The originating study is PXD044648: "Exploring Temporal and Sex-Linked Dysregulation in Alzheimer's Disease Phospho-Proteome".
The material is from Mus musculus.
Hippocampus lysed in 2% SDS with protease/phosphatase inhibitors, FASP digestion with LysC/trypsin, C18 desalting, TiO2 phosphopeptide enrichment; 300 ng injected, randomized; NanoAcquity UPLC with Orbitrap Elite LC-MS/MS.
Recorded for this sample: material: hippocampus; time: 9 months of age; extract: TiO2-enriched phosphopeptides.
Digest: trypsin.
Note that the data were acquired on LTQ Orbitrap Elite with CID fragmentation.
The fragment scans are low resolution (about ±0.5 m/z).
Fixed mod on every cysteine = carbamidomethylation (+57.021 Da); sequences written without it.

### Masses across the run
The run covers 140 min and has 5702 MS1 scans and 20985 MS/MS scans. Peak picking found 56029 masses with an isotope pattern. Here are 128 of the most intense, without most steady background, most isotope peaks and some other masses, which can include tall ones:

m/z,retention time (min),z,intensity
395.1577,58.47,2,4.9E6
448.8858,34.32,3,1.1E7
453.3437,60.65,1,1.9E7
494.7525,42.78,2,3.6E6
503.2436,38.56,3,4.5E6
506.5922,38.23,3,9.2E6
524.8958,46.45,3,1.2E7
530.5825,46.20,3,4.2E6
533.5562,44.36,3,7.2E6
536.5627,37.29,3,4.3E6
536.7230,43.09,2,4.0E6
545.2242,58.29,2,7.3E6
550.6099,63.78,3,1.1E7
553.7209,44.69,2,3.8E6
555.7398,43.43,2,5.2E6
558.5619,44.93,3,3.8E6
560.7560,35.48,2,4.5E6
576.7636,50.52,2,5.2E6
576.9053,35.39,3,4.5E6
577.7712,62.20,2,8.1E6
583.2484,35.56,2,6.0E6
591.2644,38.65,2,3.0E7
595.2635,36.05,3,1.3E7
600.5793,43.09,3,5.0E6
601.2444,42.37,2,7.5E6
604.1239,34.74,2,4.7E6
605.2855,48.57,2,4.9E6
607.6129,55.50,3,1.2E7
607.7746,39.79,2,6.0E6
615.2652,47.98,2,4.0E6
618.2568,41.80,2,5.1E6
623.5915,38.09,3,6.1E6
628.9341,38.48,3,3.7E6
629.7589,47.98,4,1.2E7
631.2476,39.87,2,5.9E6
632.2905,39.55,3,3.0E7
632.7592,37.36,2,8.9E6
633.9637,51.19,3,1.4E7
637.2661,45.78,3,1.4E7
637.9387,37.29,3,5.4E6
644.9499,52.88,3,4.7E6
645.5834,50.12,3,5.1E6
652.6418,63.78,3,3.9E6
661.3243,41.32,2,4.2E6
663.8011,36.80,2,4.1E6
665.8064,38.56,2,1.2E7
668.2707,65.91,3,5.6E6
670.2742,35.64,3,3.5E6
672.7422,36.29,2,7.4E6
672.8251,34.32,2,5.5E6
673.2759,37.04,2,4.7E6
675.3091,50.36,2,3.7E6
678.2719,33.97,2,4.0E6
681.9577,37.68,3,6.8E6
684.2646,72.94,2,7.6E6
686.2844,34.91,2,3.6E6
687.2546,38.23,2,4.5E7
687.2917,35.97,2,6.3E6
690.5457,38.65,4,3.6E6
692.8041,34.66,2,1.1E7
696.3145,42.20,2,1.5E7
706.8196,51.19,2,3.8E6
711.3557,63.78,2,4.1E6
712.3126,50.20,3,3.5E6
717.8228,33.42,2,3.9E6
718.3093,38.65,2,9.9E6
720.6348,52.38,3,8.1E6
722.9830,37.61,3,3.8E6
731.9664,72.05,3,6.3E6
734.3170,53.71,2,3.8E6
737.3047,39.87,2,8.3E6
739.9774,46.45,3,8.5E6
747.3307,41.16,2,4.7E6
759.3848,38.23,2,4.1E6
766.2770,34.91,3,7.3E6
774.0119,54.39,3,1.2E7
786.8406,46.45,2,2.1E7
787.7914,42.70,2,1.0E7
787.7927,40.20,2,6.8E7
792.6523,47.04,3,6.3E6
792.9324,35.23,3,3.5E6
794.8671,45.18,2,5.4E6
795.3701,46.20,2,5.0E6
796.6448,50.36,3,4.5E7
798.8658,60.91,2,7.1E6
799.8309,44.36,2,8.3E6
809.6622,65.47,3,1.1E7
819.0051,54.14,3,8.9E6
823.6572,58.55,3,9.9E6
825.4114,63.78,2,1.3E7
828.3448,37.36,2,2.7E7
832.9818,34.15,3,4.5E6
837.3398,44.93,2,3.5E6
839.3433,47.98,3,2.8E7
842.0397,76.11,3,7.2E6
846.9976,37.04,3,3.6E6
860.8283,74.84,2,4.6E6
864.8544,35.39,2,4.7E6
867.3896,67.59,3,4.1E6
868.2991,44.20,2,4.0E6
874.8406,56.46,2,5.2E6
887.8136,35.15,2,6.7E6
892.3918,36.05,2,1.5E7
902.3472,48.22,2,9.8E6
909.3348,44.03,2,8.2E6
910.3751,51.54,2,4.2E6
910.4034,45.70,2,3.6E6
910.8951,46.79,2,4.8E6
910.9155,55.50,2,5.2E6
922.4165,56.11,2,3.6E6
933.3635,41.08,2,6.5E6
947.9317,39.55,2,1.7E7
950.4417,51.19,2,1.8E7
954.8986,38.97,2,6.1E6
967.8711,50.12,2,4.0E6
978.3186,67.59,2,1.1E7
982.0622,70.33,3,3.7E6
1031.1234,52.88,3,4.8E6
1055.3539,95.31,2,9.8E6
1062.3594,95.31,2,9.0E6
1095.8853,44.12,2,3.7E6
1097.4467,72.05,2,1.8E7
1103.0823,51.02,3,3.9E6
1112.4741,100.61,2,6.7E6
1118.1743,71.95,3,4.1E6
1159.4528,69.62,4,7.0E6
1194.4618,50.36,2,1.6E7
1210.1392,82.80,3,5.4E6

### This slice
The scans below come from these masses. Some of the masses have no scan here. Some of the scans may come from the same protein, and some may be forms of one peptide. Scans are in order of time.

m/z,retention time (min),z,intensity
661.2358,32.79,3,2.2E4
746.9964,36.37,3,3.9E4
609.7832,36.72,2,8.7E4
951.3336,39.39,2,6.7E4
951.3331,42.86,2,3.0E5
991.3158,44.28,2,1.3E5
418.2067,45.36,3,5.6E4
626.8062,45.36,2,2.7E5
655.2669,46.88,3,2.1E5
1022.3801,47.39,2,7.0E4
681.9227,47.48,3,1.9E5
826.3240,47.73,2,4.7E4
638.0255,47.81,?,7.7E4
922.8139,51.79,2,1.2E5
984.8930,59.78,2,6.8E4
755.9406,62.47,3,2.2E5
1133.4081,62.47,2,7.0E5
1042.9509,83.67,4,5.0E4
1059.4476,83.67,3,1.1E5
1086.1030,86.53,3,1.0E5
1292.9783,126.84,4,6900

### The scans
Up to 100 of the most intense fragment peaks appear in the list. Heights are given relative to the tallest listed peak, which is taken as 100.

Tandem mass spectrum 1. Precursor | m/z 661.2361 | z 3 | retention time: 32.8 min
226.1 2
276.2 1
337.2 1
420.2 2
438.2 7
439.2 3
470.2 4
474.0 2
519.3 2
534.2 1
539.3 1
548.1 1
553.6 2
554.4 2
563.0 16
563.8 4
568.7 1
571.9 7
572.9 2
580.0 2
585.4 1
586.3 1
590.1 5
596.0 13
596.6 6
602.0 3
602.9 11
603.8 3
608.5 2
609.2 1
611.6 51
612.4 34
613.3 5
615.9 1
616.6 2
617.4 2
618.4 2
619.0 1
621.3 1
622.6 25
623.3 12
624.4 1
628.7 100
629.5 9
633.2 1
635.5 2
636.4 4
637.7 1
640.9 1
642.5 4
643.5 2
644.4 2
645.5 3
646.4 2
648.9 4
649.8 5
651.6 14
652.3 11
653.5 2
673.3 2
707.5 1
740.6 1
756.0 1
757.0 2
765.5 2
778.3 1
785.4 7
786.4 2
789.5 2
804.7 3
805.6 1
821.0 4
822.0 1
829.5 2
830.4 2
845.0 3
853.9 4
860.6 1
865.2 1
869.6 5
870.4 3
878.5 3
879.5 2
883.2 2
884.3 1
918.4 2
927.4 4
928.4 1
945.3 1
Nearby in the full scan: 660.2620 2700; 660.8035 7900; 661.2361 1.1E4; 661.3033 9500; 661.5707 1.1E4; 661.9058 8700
Peptide: KPEDS(+79.97)ERDS(+79.97)DEEEEK
Est. probability: 0.99
Source protein: AT-rich interactive domain-containing protein 4A (Arid4a, F8VPQ2)
Peak annotations:
* 226.1 = b2
* 602.9 = b9++
* 611.6 = b10-H3PO4++
* 628.7 = precursor-H3PO4+++
* 651.6 = b10-H2O++ or b10-NH3++
* 757.0 = y11++
* 853.9 = b13++
* 869.6 = b14-H3PO4++
* 878.5 = y14-H3PO4++

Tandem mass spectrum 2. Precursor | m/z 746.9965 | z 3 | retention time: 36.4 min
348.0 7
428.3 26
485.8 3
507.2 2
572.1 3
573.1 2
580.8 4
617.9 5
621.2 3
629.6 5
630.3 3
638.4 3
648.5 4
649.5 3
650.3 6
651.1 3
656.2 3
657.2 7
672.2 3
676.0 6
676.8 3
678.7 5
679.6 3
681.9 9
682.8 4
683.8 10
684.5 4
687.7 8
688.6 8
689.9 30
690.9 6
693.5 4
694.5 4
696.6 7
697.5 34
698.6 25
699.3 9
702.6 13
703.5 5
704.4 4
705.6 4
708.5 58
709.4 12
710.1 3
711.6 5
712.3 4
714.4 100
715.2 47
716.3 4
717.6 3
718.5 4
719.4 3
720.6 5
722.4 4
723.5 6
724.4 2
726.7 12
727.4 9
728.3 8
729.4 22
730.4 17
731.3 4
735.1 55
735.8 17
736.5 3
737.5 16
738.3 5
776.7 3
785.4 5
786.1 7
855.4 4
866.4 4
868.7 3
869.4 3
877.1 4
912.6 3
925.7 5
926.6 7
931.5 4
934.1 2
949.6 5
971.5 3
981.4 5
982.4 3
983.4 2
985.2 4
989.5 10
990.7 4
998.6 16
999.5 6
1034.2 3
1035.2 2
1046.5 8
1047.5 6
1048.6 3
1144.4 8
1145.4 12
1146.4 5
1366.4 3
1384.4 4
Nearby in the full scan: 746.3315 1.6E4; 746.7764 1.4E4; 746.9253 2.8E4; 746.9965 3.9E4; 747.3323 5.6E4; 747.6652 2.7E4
Peptide: ATTDNS(+79.97)PSSKAEDGPAKEEPK
Est. probability: 0.90
Next best: ATTDNSPS(+79.97)SKAEDGPAKEEPK, probability 0.05
The site of the modification is ambiguous.
Source protein: Neuromodulin (Gap43, P06837)
Peak annotations, taking the likeliest candidate:
* 630.3 = y5
* 683.8 = b13-H2O++ or y19-H2O+++
* 689.9 = y19+++
* 714.4 = precursor-H3PO4+++
* 855.4 = y8
* 949.6 = b19-H3PO4++
* 971.5 = b10-H3PO4
* 989.5 = b19-H2O++
* 998.6 = b19++
* 1384.4 = b13

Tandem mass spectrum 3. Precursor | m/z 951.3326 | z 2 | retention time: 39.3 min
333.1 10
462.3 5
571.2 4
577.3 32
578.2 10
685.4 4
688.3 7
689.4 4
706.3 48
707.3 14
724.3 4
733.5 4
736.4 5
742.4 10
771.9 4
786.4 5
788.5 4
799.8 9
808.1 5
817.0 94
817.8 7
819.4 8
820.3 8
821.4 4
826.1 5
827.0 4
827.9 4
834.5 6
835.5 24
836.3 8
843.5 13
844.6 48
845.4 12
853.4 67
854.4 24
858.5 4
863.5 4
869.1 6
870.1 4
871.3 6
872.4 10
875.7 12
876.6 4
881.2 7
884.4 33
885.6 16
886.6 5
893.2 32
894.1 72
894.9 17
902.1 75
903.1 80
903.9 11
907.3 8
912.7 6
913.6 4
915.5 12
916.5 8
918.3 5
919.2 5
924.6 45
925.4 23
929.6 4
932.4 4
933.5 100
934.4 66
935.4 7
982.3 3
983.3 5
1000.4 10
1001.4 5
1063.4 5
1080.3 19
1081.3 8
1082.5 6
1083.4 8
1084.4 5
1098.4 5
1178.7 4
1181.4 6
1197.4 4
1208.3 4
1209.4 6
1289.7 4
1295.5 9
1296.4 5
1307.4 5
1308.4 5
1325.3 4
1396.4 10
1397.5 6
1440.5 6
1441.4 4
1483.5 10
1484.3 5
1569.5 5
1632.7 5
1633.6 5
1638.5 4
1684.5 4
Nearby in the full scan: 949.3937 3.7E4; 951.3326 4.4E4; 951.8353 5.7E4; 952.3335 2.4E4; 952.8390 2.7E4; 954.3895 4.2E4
Peptide: ESSDST(+79.97)NTT(+79.97)IEDEDAK
Est. probability: 0.55
Next best: ESSDS(+79.97)TNTT(+79.97)IEDEDAK, probability 0.25; ESSDSTNT(+79.97)T(+79.97)IEDEDAK, probability 0.15
The site of the modification is ambiguous.
Source protein: Calcium/calmodulin-dependent protein kinase type II subunit beta (Camk2b, P28652)
Peak annotations, taking the likeliest candidate:
* 333.1 = y3
* 462.3 = y4
* 577.3 = y5
* 578.2 = y5 13C
* 688.3 = y6-H2O
* 706.3 = y6
* 707.3 = y6 13C
* 742.4 = y12++
* 799.8 = y13++
* 819.4 = y7
* 843.5 = y14++
* 982.3 = y8-H2O
* 983.3 = y8-NH3
* 1000.4 = y8
* 1001.4 = y8 13C
* 1098.4 = b10-H3PO4
* 1197.4 = y10-H2O
* 1307.4 = b11-H2O
* 1325.3 = b11
* 1396.4 = y11
* 1397.5 = y11 13C
* 1440.5 = b12
* 1441.4 = b12 13C
* 1483.5 = y12
* 1484.3 = y12 13C
* 1569.5 = b13
* 1684.5 = b14

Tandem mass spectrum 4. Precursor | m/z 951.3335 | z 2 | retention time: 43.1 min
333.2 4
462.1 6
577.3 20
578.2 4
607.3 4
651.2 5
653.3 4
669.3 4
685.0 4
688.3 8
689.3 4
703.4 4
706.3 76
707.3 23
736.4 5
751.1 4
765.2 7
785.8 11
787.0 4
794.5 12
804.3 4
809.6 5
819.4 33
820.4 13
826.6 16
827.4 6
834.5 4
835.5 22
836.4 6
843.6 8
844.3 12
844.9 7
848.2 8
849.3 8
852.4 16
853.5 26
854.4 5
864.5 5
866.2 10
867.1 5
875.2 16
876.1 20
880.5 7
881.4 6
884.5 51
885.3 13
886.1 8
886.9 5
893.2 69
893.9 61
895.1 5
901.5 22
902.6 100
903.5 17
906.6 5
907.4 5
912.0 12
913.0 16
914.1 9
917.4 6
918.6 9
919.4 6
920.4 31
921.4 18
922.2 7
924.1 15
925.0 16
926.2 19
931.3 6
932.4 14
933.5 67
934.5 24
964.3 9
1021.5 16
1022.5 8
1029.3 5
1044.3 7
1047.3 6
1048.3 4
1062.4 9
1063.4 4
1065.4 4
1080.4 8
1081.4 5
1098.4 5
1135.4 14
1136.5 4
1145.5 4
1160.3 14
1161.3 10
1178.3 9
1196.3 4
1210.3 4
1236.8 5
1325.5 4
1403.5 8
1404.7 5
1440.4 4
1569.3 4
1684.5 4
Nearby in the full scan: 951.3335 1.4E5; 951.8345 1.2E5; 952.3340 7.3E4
Peptide: ESS(+79.97)DS(+79.97)TNTTIEDEDAK
Est. probability: 0.65
Next best: ES(+79.97)SDS(+79.97)TNTTIEDEDAK, probability 0.15; ESS(+79.97)DST(+79.97)NTTIEDEDAK, probability 0.10
The site of the modification is ambiguous.
Source protein: Calcium/calmodulin-dependent protein kinase type II subunit beta (Camk2b, P28652)
Peak annotations, taking the likeliest candidate:
* 333.2 = y3
* 462.1 = y4
* 577.3 = y5
* 578.2 = y5 13C
* 653.3 = y12-H3PO4++
* 669.3 = b6-H3PO4
* 688.3 = y6-H2O
* 706.3 = y6
* 707.3 = y6 13C
* 794.5 = y14-H3PO4++
* 819.4 = y7
* 820.4 = y7 13C
* 843.6 = y14++
* 902.6 = precursor-H3PO4++
* 920.4 = y8
* 921.4 = y8 13C
* 964.3 = b8-H2O
* 1021.5 = y9
* 1022.5 = y9 13C
* 1065.4 = b9-H2O
* 1098.4 = b10-H3PO4
* 1135.4 = y10
* 1136.5 = y10 13C
* 1178.3 = b10-H2O
* 1196.3 = b10
* 1325.5 = b11
* 1403.5 = y12
* 1440.4 = b12
* 1569.3 = b13
* 1684.5 = b14

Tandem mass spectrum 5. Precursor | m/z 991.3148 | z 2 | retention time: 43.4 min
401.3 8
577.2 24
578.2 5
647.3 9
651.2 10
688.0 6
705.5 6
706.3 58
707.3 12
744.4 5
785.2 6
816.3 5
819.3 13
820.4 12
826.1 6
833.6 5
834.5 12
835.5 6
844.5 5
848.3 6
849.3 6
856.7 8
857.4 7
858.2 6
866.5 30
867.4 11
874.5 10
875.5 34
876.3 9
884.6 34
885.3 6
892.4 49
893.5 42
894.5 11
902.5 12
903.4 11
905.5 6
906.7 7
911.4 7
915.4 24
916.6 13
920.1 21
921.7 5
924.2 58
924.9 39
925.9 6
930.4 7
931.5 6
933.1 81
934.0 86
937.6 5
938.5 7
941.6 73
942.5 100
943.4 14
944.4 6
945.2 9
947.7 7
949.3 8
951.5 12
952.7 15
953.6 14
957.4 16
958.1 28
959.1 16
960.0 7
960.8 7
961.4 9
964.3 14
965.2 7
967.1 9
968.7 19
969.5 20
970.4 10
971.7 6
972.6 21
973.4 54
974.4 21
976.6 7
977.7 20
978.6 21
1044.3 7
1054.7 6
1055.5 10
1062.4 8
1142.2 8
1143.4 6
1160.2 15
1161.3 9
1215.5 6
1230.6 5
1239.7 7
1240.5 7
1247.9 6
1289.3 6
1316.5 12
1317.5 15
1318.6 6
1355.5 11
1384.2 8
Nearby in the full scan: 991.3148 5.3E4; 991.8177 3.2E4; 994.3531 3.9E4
Peptide: not identified

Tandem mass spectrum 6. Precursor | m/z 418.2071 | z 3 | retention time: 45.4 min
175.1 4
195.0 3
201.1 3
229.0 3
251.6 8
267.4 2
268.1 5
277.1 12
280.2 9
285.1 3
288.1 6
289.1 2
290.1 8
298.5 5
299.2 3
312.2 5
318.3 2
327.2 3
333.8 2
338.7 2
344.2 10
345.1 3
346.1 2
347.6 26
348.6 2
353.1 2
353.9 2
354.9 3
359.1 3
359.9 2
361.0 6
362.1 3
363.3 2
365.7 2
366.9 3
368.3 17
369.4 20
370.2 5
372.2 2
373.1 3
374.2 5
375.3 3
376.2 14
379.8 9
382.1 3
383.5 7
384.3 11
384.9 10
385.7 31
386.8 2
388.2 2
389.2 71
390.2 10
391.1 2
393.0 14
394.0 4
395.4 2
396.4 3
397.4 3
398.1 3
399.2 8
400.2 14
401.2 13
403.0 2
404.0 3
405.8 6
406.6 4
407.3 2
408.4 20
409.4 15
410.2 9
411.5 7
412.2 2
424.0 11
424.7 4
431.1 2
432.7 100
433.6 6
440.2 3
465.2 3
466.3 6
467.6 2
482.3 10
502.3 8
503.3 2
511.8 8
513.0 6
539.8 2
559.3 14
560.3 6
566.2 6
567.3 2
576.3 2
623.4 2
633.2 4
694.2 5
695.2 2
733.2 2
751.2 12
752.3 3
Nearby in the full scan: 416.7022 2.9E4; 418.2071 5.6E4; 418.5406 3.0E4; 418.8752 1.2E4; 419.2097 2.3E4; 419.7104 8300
Peptide: S(+79.97)RIEQGIVDR
Est. probability: 0.99
Source protein: Volume-regulated anion channel subunit LRRC8A (Lrrc8a, Q80WG5)
Peak annotations:
* 175.1 = y1
* 280.2 = y5++
* 290.1 = y2
* 327.2 = b6-H3PO4++
* 344.2 = y6++
* 347.6 = b5++
* 376.2 = b6++
* 385.7 = precursor-H3PO4+++
* 389.2 = y3
* 390.2 = y3 13C
* 432.7 = b7++
* 482.3 = b8++
* 502.3 = y4
* 503.3 = y4 13C
* 559.3 = y5
* 560.3 = y5 13C
* 566.2 = b4
* 567.3 = b4 13C
* 694.2 = b5
* 695.2 = b5 13C
* 751.2 = b6
* 752.3 = b6 13C

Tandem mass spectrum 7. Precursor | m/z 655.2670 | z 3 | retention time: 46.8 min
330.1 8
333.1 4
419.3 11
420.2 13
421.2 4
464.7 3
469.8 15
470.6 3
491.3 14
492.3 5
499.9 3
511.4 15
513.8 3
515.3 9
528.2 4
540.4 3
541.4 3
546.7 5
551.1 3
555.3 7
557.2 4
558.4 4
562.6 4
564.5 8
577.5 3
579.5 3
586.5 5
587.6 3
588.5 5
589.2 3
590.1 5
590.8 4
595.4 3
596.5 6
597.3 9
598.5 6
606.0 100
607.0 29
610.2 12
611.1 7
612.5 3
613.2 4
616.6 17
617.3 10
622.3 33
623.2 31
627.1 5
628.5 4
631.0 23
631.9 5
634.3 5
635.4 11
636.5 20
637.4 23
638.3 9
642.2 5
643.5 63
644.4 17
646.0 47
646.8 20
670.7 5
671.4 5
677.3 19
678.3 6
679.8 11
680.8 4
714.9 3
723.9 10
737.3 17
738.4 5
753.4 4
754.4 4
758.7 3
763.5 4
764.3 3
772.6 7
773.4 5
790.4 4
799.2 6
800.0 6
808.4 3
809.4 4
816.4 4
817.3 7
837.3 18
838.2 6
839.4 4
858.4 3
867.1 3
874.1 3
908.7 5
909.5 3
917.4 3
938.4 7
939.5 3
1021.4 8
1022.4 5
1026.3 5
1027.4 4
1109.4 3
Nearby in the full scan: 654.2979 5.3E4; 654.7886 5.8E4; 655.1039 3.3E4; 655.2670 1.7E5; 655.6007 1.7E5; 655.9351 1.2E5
Peptide: AKS(+79.97)PSSDSWTCADASTGR
Est. probability: 0.75
Next best: AKSPS(+79.97)SDSWTCADASTGR, probability 0.10; AKSPSSDS(+79.97)WTCADASTGR, probability 0.05; AKSPSS(+79.97)DSWTCADASTGR, probability 0.05
The site of the modification is ambiguous.
Source protein: ADP-ribosylation factor GTPase-activating protein 1 (Arfgap1, Q9EPJ9)
Peak annotations, taking the likeliest candidate:
* 333.1 = y3
* 419.3 = y8++
* 420.2 = y4
* 421.2 = y4 13C
* 464.7 = b9-H3PO4++
* 469.8 = y9++
* 491.3 = y5
* 492.3 = y5 13C
* 515.3 = b10-H3PO4++
* 564.5 = b10++
* 595.4 = b11-H3PO4++
* 597.3 = y11-H2O++
* 606.0 = y11++
* 610.2 = a6
* 622.3 = precursor-H3PO4+++
* 631.0 = b12-H3PO4++
* 635.4 = b11-H2O++
* 677.3 = y7
* 678.3 = y7 13C
* 679.8 = b12++
* 723.9 = b14-H3PO4++
* 737.3 = b13++
* 837.3 = y8
* 838.2 = y8 13C
* 938.4 = y9
* 939.5 = y9 13C
* 1026.3 = b9
* 1027.4 = b9 13C

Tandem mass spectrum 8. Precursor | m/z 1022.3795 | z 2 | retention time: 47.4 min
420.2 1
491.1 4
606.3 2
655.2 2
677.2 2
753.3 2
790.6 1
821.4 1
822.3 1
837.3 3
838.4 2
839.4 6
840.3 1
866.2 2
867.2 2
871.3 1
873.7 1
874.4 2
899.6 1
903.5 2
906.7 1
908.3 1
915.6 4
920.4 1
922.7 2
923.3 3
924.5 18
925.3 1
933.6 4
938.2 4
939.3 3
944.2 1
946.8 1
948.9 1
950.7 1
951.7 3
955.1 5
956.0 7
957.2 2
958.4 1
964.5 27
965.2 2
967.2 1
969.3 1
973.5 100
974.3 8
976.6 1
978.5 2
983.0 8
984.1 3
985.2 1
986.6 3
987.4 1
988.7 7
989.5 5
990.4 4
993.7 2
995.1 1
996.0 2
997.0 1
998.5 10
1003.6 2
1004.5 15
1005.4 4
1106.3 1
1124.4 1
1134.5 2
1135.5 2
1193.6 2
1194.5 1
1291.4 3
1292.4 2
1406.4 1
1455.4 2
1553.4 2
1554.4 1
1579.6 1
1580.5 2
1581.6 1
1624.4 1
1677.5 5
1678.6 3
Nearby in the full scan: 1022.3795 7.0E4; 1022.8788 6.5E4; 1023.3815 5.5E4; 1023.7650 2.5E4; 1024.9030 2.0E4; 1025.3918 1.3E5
Peptide: AKS(+79.97)PSSDS(+79.97)WTCADASTGR
Est. probability: 0.90
Next best: AKS(+79.97)PSSDSWT(+79.97)CADASTGR, probability 0.10
The site of the modification is ambiguous.
Source protein: ADP-ribosylation factor GTPase-activating protein 1 (Arfgap1, Q9EPJ9)
Peak annotations, taking the likeliest candidate:
* 491.1 = y5
* 606.3 = y6
* 655.2 = b7-H3PO4
* 753.3 = b7
* 837.3 = y8
* 838.4 = y8 13C
* 839.4 = y15++
* 922.7 = y16++
* 938.2 = y9
* 939.3 = y9 13C
* 973.5 = precursor-H3PO4++
* 1291.4 = y11
* 1292.4 = y11 13C
* 1455.4 = b13-H3PO4
* 1579.6 = y15-H3PO4
* 1580.5 = y14
* 1581.6 = y14 13C
* 1677.5 = y15
* 1678.6 = y15 13C

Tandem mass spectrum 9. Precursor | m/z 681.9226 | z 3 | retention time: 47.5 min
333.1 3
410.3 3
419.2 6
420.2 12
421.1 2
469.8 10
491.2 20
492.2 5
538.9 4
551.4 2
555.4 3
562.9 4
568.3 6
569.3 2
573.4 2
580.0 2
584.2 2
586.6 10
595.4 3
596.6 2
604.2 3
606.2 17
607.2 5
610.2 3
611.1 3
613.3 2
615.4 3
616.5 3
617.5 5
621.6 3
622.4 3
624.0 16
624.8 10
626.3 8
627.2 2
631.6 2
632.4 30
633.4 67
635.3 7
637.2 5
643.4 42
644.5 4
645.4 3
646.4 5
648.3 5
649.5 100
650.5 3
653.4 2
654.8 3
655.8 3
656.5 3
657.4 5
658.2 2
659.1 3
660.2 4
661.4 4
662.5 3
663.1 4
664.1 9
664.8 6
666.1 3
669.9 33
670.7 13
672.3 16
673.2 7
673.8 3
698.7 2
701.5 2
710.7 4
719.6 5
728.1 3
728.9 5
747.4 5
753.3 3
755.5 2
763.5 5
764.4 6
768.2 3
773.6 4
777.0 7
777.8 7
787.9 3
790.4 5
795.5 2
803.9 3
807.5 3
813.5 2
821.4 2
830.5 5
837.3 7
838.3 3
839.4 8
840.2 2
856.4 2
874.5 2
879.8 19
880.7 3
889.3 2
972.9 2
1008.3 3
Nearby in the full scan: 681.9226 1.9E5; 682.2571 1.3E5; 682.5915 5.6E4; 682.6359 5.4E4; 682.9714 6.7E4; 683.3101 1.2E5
Same neutral mass as scan 8, in a different charge state and at about the same time. Recurring here: scan 8's b7, y5, y6 and y8.
Peptide: AKS(+79.97)PSSDS(+79.97)WTCADASTGR
Est. probability: 0.75
Next best: AKS(+79.97)PSSDSWT(+79.97)CADASTGR, probability 0.10; AKSPS(+79.97)SDS(+79.97)WTCADASTGR, probability 0.05
The site of the modification is ambiguous.
Source protein: ADP-ribosylation factor GTPase-activating protein 1 (Arfgap1, Q9EPJ9)
Peak annotations, taking the likeliest candidate:
* 333.1 = y3
* 420.2 = y4
* 421.1 = y4 13C
* 469.8 = y9++
* 491.2 = y5
* 492.2 = y5 13C
* 606.2 = y6
* 607.2 = y6 13C
* 649.5 = precursor-H3PO4+++
* 753.3 = b7
* 837.3 = y8
* 838.3 = y8 13C

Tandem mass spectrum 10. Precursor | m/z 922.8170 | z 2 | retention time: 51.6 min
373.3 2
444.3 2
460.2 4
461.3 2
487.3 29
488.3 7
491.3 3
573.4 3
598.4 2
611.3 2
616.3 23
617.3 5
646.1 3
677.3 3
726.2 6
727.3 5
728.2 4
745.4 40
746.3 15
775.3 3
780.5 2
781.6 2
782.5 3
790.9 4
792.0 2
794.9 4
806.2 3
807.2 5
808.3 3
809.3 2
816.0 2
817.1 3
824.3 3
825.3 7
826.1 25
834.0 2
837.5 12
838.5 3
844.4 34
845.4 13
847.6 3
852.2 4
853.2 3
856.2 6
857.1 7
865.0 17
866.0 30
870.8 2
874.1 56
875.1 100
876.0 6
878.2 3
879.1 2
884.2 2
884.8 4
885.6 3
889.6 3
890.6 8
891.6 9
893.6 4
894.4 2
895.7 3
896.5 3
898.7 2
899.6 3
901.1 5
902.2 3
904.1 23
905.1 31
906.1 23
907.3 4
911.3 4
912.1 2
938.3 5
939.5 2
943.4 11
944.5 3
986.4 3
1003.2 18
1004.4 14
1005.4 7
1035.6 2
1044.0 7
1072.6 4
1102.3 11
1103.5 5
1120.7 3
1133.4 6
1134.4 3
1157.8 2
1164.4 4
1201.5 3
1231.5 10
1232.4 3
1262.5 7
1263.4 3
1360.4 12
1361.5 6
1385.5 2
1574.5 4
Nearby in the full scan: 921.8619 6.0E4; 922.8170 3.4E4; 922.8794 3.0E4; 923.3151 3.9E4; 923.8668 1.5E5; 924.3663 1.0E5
Against scan 8, the neutral mass is about 199.12 Da lighter. Recurring here: scan 8's y5, y8 and y9.
Peptide: S(+79.97)PSSDS(+79.97)WTCADASTGR
Est. probability: 0.55
Next best: S(+79.97)PSS(+79.97)DSWTCADASTGR, probability 0.15; S(+79.97)PS(+79.97)SDSWTCADASTGR, probability 0.10; SPS(+79.97)SDS(+79.97)WTCADASTGR, probability 0.05
The site of the modification is ambiguous.
Source protein: ADP-ribosylation factor GTPase-activating protein 1 (Arfgap1, Q9EPJ9)
Peak annotations, taking the likeliest candidate:
* 491.3 = y5
* 677.3 = y7
* 837.5 = y8
* 838.5 = y8 13C
* 874.1 = precursor-H3PO4++
* 938.3 = y9

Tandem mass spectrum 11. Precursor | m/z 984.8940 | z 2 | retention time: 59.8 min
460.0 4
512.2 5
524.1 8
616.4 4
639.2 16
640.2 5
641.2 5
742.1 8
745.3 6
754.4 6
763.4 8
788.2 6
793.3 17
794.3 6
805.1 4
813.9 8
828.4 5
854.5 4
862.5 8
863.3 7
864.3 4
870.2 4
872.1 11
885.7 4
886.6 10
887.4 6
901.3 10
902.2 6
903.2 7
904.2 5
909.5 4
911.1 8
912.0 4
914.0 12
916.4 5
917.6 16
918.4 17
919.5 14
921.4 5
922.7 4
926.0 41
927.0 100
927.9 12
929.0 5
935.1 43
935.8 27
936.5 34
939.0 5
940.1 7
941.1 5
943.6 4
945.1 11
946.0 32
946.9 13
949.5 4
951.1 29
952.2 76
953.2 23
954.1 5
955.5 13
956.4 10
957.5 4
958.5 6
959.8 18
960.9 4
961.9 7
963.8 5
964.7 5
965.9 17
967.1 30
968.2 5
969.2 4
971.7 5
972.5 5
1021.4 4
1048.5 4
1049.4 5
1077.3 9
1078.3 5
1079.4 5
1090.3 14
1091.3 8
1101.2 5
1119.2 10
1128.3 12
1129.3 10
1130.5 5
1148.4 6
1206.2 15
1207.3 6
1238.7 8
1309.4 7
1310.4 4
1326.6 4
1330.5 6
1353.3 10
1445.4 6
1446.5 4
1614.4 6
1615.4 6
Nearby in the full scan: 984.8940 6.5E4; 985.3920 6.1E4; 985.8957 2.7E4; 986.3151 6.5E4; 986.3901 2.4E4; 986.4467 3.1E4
Peptide: LLQTCFSS(+79.97)PTDDSM(+15.99)DR
Est. probability: 0.90
Next best: LLQTCFS(+79.97)SPTDDSM(+15.99)DR, probability 0.05
The site of the modification is ambiguous.
Source protein: Hsp70-binding protein 1 (Hspbp1, Q99P31)
Peak annotations, taking the likeliest candidate:
* 524.1 = y4
* 616.4 = b5
* 639.2 = y5
* 640.2 = y5 13C
* 745.3 = b6-H2O
* 763.4 = b6
* 872.1 = y14++
* 952.2 = y8
* 953.2 = y8 13C
* 1021.4 = y9-H3PO4
* 1101.2 = y9-H2O
* 1119.2 = y9
* 1206.2 = y10
* 1207.3 = y10 13C
* 1330.5 = b11
* 1353.3 = y11
* 1445.4 = b12
* 1446.5 = b12 13C
* 1614.4 = y13
* 1615.4 = y13 13C

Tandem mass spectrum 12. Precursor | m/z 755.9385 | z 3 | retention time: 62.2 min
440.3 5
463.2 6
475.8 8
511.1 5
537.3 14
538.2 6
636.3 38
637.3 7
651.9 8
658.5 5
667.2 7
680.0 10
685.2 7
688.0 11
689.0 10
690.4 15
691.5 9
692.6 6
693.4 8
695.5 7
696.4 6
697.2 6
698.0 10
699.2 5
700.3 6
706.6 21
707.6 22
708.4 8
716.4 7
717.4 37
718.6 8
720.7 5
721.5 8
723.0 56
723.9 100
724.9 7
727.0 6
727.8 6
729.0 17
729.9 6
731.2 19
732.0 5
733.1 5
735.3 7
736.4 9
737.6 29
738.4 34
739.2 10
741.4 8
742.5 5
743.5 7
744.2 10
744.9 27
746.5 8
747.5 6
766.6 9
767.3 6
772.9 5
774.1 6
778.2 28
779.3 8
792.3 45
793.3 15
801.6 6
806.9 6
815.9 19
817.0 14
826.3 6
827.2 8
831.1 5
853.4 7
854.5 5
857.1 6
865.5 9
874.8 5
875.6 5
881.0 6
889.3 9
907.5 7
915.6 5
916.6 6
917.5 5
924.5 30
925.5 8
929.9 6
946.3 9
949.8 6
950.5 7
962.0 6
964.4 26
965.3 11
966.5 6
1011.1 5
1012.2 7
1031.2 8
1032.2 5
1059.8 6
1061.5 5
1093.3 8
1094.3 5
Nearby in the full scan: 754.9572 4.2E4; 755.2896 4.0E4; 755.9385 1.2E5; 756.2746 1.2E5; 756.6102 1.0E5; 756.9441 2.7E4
Peptide: DYEEVGVDS(+79.97)VEGEGEEEGEE
Est. probability: 0.99
Source protein: Tubulin alpha-1A chain (Tuba1a, P68369) (or a close relative)
Peak annotations:
* 463.2 = y4
* 537.3 = b4
* 538.2 = b4 13C
* 636.3 = b5
* 637.3 = b5 13C
* 723.0 = precursor-H3PO4+++
* 744.9 = b13++
* 778.2 = y7
* 779.3 = y7 13C
* 792.3 = b7
* 793.3 = b7 13C
* 889.3 = y8-H2O or b8-H2O
* 946.3 = y9-H2O or b18-H3PO4++
* 964.4 = y9
* 965.3 = y9 13C
* 1093.3 = y10
* 1094.3 = y10 13C

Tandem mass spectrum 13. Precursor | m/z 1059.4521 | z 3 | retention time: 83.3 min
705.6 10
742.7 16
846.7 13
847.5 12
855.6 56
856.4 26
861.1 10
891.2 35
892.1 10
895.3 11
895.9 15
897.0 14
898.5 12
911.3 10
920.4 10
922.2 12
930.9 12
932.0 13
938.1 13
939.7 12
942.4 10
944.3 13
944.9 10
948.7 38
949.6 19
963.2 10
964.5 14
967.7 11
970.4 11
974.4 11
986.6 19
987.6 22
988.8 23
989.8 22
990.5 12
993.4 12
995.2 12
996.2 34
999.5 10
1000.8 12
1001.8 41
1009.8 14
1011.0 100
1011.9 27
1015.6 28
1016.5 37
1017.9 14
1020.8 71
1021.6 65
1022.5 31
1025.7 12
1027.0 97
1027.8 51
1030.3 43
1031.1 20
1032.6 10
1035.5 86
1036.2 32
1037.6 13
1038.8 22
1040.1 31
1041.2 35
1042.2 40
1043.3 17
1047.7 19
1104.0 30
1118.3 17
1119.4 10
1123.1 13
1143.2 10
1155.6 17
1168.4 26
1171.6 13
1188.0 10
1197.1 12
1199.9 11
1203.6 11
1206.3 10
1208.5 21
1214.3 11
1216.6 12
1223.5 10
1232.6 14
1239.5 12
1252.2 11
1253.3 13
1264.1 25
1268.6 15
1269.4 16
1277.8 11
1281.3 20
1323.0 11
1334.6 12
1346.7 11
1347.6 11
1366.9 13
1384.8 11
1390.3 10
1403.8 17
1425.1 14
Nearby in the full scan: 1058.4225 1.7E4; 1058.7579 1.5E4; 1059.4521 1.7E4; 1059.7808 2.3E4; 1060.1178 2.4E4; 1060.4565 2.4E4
Peptide: (+42.01)-ASES(+79.97)DTEEFYDAPEDVHLGTGYPVGSPGK
Est. probability: 0.35
Next best: (+42.01)-AS(+79.97)ESDTEEFYDAPEDVHLGTGYPVGSPGK, probability 0.25; (+42.01)-ASESDT(+79.97)EEFYDAPEDVHLGTGYPVGSPGK, probability 0.20
The site of the modification is ambiguous.
Source protein: WD repeat-containing protein 44 (Wdr44, Q6NVE8), if the peptide is right
Peak annotations, taking the likeliest candidate:
* 742.7 = y15++
* 855.6 = y17++
* 891.2 = y18++
* 948.7 = y19++
* 1027.0 = precursor-H3PO4+++
* 1030.3 = y20++ or b18-H3PO4++
* 1118.3 = b9
* 1119.4 = b9 13C
* 1232.6 = y23++
* 1281.3 = b10

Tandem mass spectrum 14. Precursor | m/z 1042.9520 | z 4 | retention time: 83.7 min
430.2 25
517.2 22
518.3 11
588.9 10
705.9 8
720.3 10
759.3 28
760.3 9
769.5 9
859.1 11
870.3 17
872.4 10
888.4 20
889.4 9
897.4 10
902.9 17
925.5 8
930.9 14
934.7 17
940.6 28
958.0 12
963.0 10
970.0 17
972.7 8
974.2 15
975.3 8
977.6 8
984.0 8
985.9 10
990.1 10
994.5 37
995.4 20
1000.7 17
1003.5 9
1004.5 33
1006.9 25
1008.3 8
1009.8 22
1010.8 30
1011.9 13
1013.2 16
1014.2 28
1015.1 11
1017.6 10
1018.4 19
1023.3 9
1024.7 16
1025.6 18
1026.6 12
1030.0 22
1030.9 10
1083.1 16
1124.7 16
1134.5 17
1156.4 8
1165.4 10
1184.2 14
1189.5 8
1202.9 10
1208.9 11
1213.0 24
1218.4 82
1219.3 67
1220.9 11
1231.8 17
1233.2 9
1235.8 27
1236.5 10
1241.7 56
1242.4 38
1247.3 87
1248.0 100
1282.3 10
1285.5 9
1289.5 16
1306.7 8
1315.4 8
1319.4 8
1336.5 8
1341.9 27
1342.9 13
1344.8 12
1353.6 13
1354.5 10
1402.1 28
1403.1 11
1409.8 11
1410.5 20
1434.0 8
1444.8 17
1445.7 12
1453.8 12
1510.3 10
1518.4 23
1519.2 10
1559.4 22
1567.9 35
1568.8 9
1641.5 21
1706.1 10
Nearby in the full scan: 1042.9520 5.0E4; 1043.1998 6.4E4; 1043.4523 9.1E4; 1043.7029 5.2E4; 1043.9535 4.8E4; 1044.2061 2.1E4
Peptide: QQQQQQQQQQQEQQHSS(+79.97)FEDELSEVFENQSPDAK
Est. probability: 0.55
Next best: QQQQQQQQQQQEQQHS(+79.97)SFEDELSEVFENQSPDAK, probability 0.30; QQQQQQQQQQQEQQHSSFEDELS(+79.97)EVFENQSPDAK, probability 0.10
The site of the modification is ambiguous.
Source protein: Chromogranin-A (Chga, P26339)
Peak annotations, taking the likeliest candidate:
* 430.2 = y4
* 517.2 = y5
* 759.3 = y7
* 760.3 = y7 13C
* 888.4 = y8
* 889.4 = y8 13C
* 897.4 = b7
* 1025.6 = b8
* 1026.6 = b8 13C
* 1134.5 = y10
* 1231.8 = b19++
* 1353.6 = b21++
* 1409.8 = b11 or b22++
* 1444.8 = y24++ or b23-H2O++
* 1453.8 = b23++
* 1518.4 = b24++
* 1567.9 = b25++
* 1641.5 = b26++

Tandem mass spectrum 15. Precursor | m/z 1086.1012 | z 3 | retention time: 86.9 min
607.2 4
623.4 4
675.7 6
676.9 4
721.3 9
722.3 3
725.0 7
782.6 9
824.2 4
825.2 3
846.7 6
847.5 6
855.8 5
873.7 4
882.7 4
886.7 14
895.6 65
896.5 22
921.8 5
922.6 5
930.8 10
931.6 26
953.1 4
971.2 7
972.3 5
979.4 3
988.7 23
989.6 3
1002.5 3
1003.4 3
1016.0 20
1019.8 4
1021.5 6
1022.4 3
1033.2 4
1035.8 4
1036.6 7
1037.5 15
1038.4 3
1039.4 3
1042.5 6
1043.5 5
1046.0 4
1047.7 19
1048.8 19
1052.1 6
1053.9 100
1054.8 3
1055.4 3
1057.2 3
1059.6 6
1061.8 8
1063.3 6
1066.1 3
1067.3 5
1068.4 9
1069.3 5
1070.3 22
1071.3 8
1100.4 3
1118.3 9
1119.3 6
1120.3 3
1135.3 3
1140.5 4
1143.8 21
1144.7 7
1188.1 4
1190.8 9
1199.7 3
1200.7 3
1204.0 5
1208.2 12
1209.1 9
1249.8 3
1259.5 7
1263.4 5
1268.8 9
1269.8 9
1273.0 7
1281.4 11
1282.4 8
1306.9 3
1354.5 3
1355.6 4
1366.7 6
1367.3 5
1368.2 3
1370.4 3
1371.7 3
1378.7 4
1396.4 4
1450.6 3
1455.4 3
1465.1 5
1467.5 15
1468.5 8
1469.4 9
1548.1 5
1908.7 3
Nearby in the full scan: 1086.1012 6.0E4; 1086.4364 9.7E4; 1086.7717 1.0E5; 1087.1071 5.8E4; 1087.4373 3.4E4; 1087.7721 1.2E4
Peptide: (+42.01)-ASES(+79.97)DTEEFYDAPEDVHLGTGYPVGS(+79.97)PGK
Est. probability: 0.30
Next best: (+42.01)-AS(+79.97)ESDTEEFYDAPEDVHLGTGYPVGS(+79.97)PGK, probability 0.25; (+42.01)-ASES(+79.97)DTEEFYDAPEDVHLGTGY(+79.97)PVGSPGK, probability 0.15; (+42.01)-ASESDT(+79.97)EEFYDAPEDVHLGTGYPVGS(+79.97)PGK, probability 0.10
The site of the modification is ambiguous.
Source protein: WD repeat-containing protein 44 (Wdr44, Q6NVE8), if the peptide is right
Peak annotations, taking the likeliest candidate:
* 623.4 = y7-H3PO4
* 721.3 = y7
* 722.3 = y7 13C
* 725.0 = y14++
* 782.6 = y15++
* 824.2 = b7-H2O
* 855.8 = b15-H3PO4++
* 886.7 = y17-H2O++ or y17-NH3++
* 895.6 = y17++
* 930.8 = y18++
* 971.2 = b8
* 972.3 = b8 13C
* 988.7 = y19++
* 1016.0 = y28-H3PO4+++
* 1048.8 = y28+++
* 1053.9 = precursor-H3PO4+++
* 1070.3 = y20++ or b18-H2O++
* 1118.3 = b9
* 1119.3 = b9 13C
* 1143.8 = y21++
* 1208.2 = y22++
* 1268.8 = b22++
* 1281.4 = b10
* 1282.4 = b10 13C
* 1366.7 = b24++
* 1396.4 = b11
* 1467.5 = b12
* 1468.5 = b12 13C
* 1469.4 = b26-H2O++

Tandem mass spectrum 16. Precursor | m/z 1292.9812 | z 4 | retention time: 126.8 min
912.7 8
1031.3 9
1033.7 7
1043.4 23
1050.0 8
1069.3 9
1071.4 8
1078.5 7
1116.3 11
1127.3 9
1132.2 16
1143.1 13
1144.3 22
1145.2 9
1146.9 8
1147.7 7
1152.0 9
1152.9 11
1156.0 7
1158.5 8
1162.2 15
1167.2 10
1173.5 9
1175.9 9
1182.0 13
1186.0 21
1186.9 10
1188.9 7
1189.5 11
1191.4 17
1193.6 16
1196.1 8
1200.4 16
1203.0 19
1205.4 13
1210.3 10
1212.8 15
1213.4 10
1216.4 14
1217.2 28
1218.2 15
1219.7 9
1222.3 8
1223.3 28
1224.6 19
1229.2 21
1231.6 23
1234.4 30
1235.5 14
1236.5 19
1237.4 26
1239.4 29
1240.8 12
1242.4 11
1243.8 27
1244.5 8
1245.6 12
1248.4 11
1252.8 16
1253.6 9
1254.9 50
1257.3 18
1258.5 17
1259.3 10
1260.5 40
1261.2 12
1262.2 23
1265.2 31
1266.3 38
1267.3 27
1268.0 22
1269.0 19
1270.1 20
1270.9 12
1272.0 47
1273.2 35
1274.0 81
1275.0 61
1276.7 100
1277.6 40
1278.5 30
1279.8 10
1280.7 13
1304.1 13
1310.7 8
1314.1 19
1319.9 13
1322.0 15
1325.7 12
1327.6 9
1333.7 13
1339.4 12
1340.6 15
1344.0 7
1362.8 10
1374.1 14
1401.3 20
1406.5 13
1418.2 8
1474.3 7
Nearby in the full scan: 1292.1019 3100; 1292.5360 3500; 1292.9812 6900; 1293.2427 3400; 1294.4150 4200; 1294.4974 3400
Peptide: not identified

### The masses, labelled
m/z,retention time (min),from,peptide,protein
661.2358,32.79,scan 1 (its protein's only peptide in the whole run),KPEDS(+79.97)ERDS(+79.97)DEEEEK,Arid4a (rests on one peptide)
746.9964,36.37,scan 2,ATTDNS(+79.97)PSSKAEDGPAKEEPK (site uncertain),Gap43
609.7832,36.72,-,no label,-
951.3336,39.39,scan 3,ESSDST(+79.97)NTT(+79.97)IEDEDAK (site uncertain),Camk2b
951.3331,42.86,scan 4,ESS(+79.97)DS(+79.97)TNTTIEDEDAK (site uncertain),Camk2b
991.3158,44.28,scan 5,no label,-
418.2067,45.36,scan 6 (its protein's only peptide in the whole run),S(+79.97)RIEQGIVDR,Lrrc8a (rests on one peptide)
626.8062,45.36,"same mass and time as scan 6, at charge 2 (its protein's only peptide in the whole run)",S(+79.97)RIEQGIVDR,Lrrc8a (rests on one peptide)
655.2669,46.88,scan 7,AKS(+79.97)PSSDSWTCADASTGR (site uncertain),Arfgap1
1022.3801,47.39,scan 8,AKS(+79.97)PSSDS(+79.97)WTCADASTGR (site uncertain),Arfgap1
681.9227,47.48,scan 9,AKS(+79.97)PSSDS(+79.97)WTCADASTGR (site uncertain),Arfgap1
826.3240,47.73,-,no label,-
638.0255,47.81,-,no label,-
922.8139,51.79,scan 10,S(+79.97)PSSDS(+79.97)WTCADASTGR (site uncertain),Arfgap1
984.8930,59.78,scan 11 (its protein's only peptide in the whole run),LLQTCFSS(+79.97)PTDDSM(+15.99)DR (site uncertain),Hspbp1 (rests on one peptide)
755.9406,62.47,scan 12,DYEEVGVDS(+79.97)VEGEGEEEGEE,Tuba1a (or a close relative)
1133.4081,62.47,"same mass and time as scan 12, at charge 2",DYEEVGVDS(+79.97)VEGEGEEEGEE,Tuba1a (or a close relative)
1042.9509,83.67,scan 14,QQQQQQQQQQQEQQHSS(+79.97)FEDELSEVFENQSPDAK (site uncertain),Chga
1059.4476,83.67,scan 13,(+42.01)-ASES(+79.97)DTEEFYDAPEDVHLGTGYPVGSPGK (only a guess),"Wdr44, if the peptide is right"
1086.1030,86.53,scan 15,(+42.01)-ASES(+79.97)DTEEFYDAPEDVHLGTGYPVGS(+79.97)PGK (only a guess),"Wdr44, if the peptide is right"
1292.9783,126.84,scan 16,no label,-

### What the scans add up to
- Scans 7, 8, 9 and 10: 2 peptides of ADP-ribosylation factor GTPase-activating protein 1 (Arfgap1, Q9EPJ9). These scans cover residues 340-357 of its 414 residues.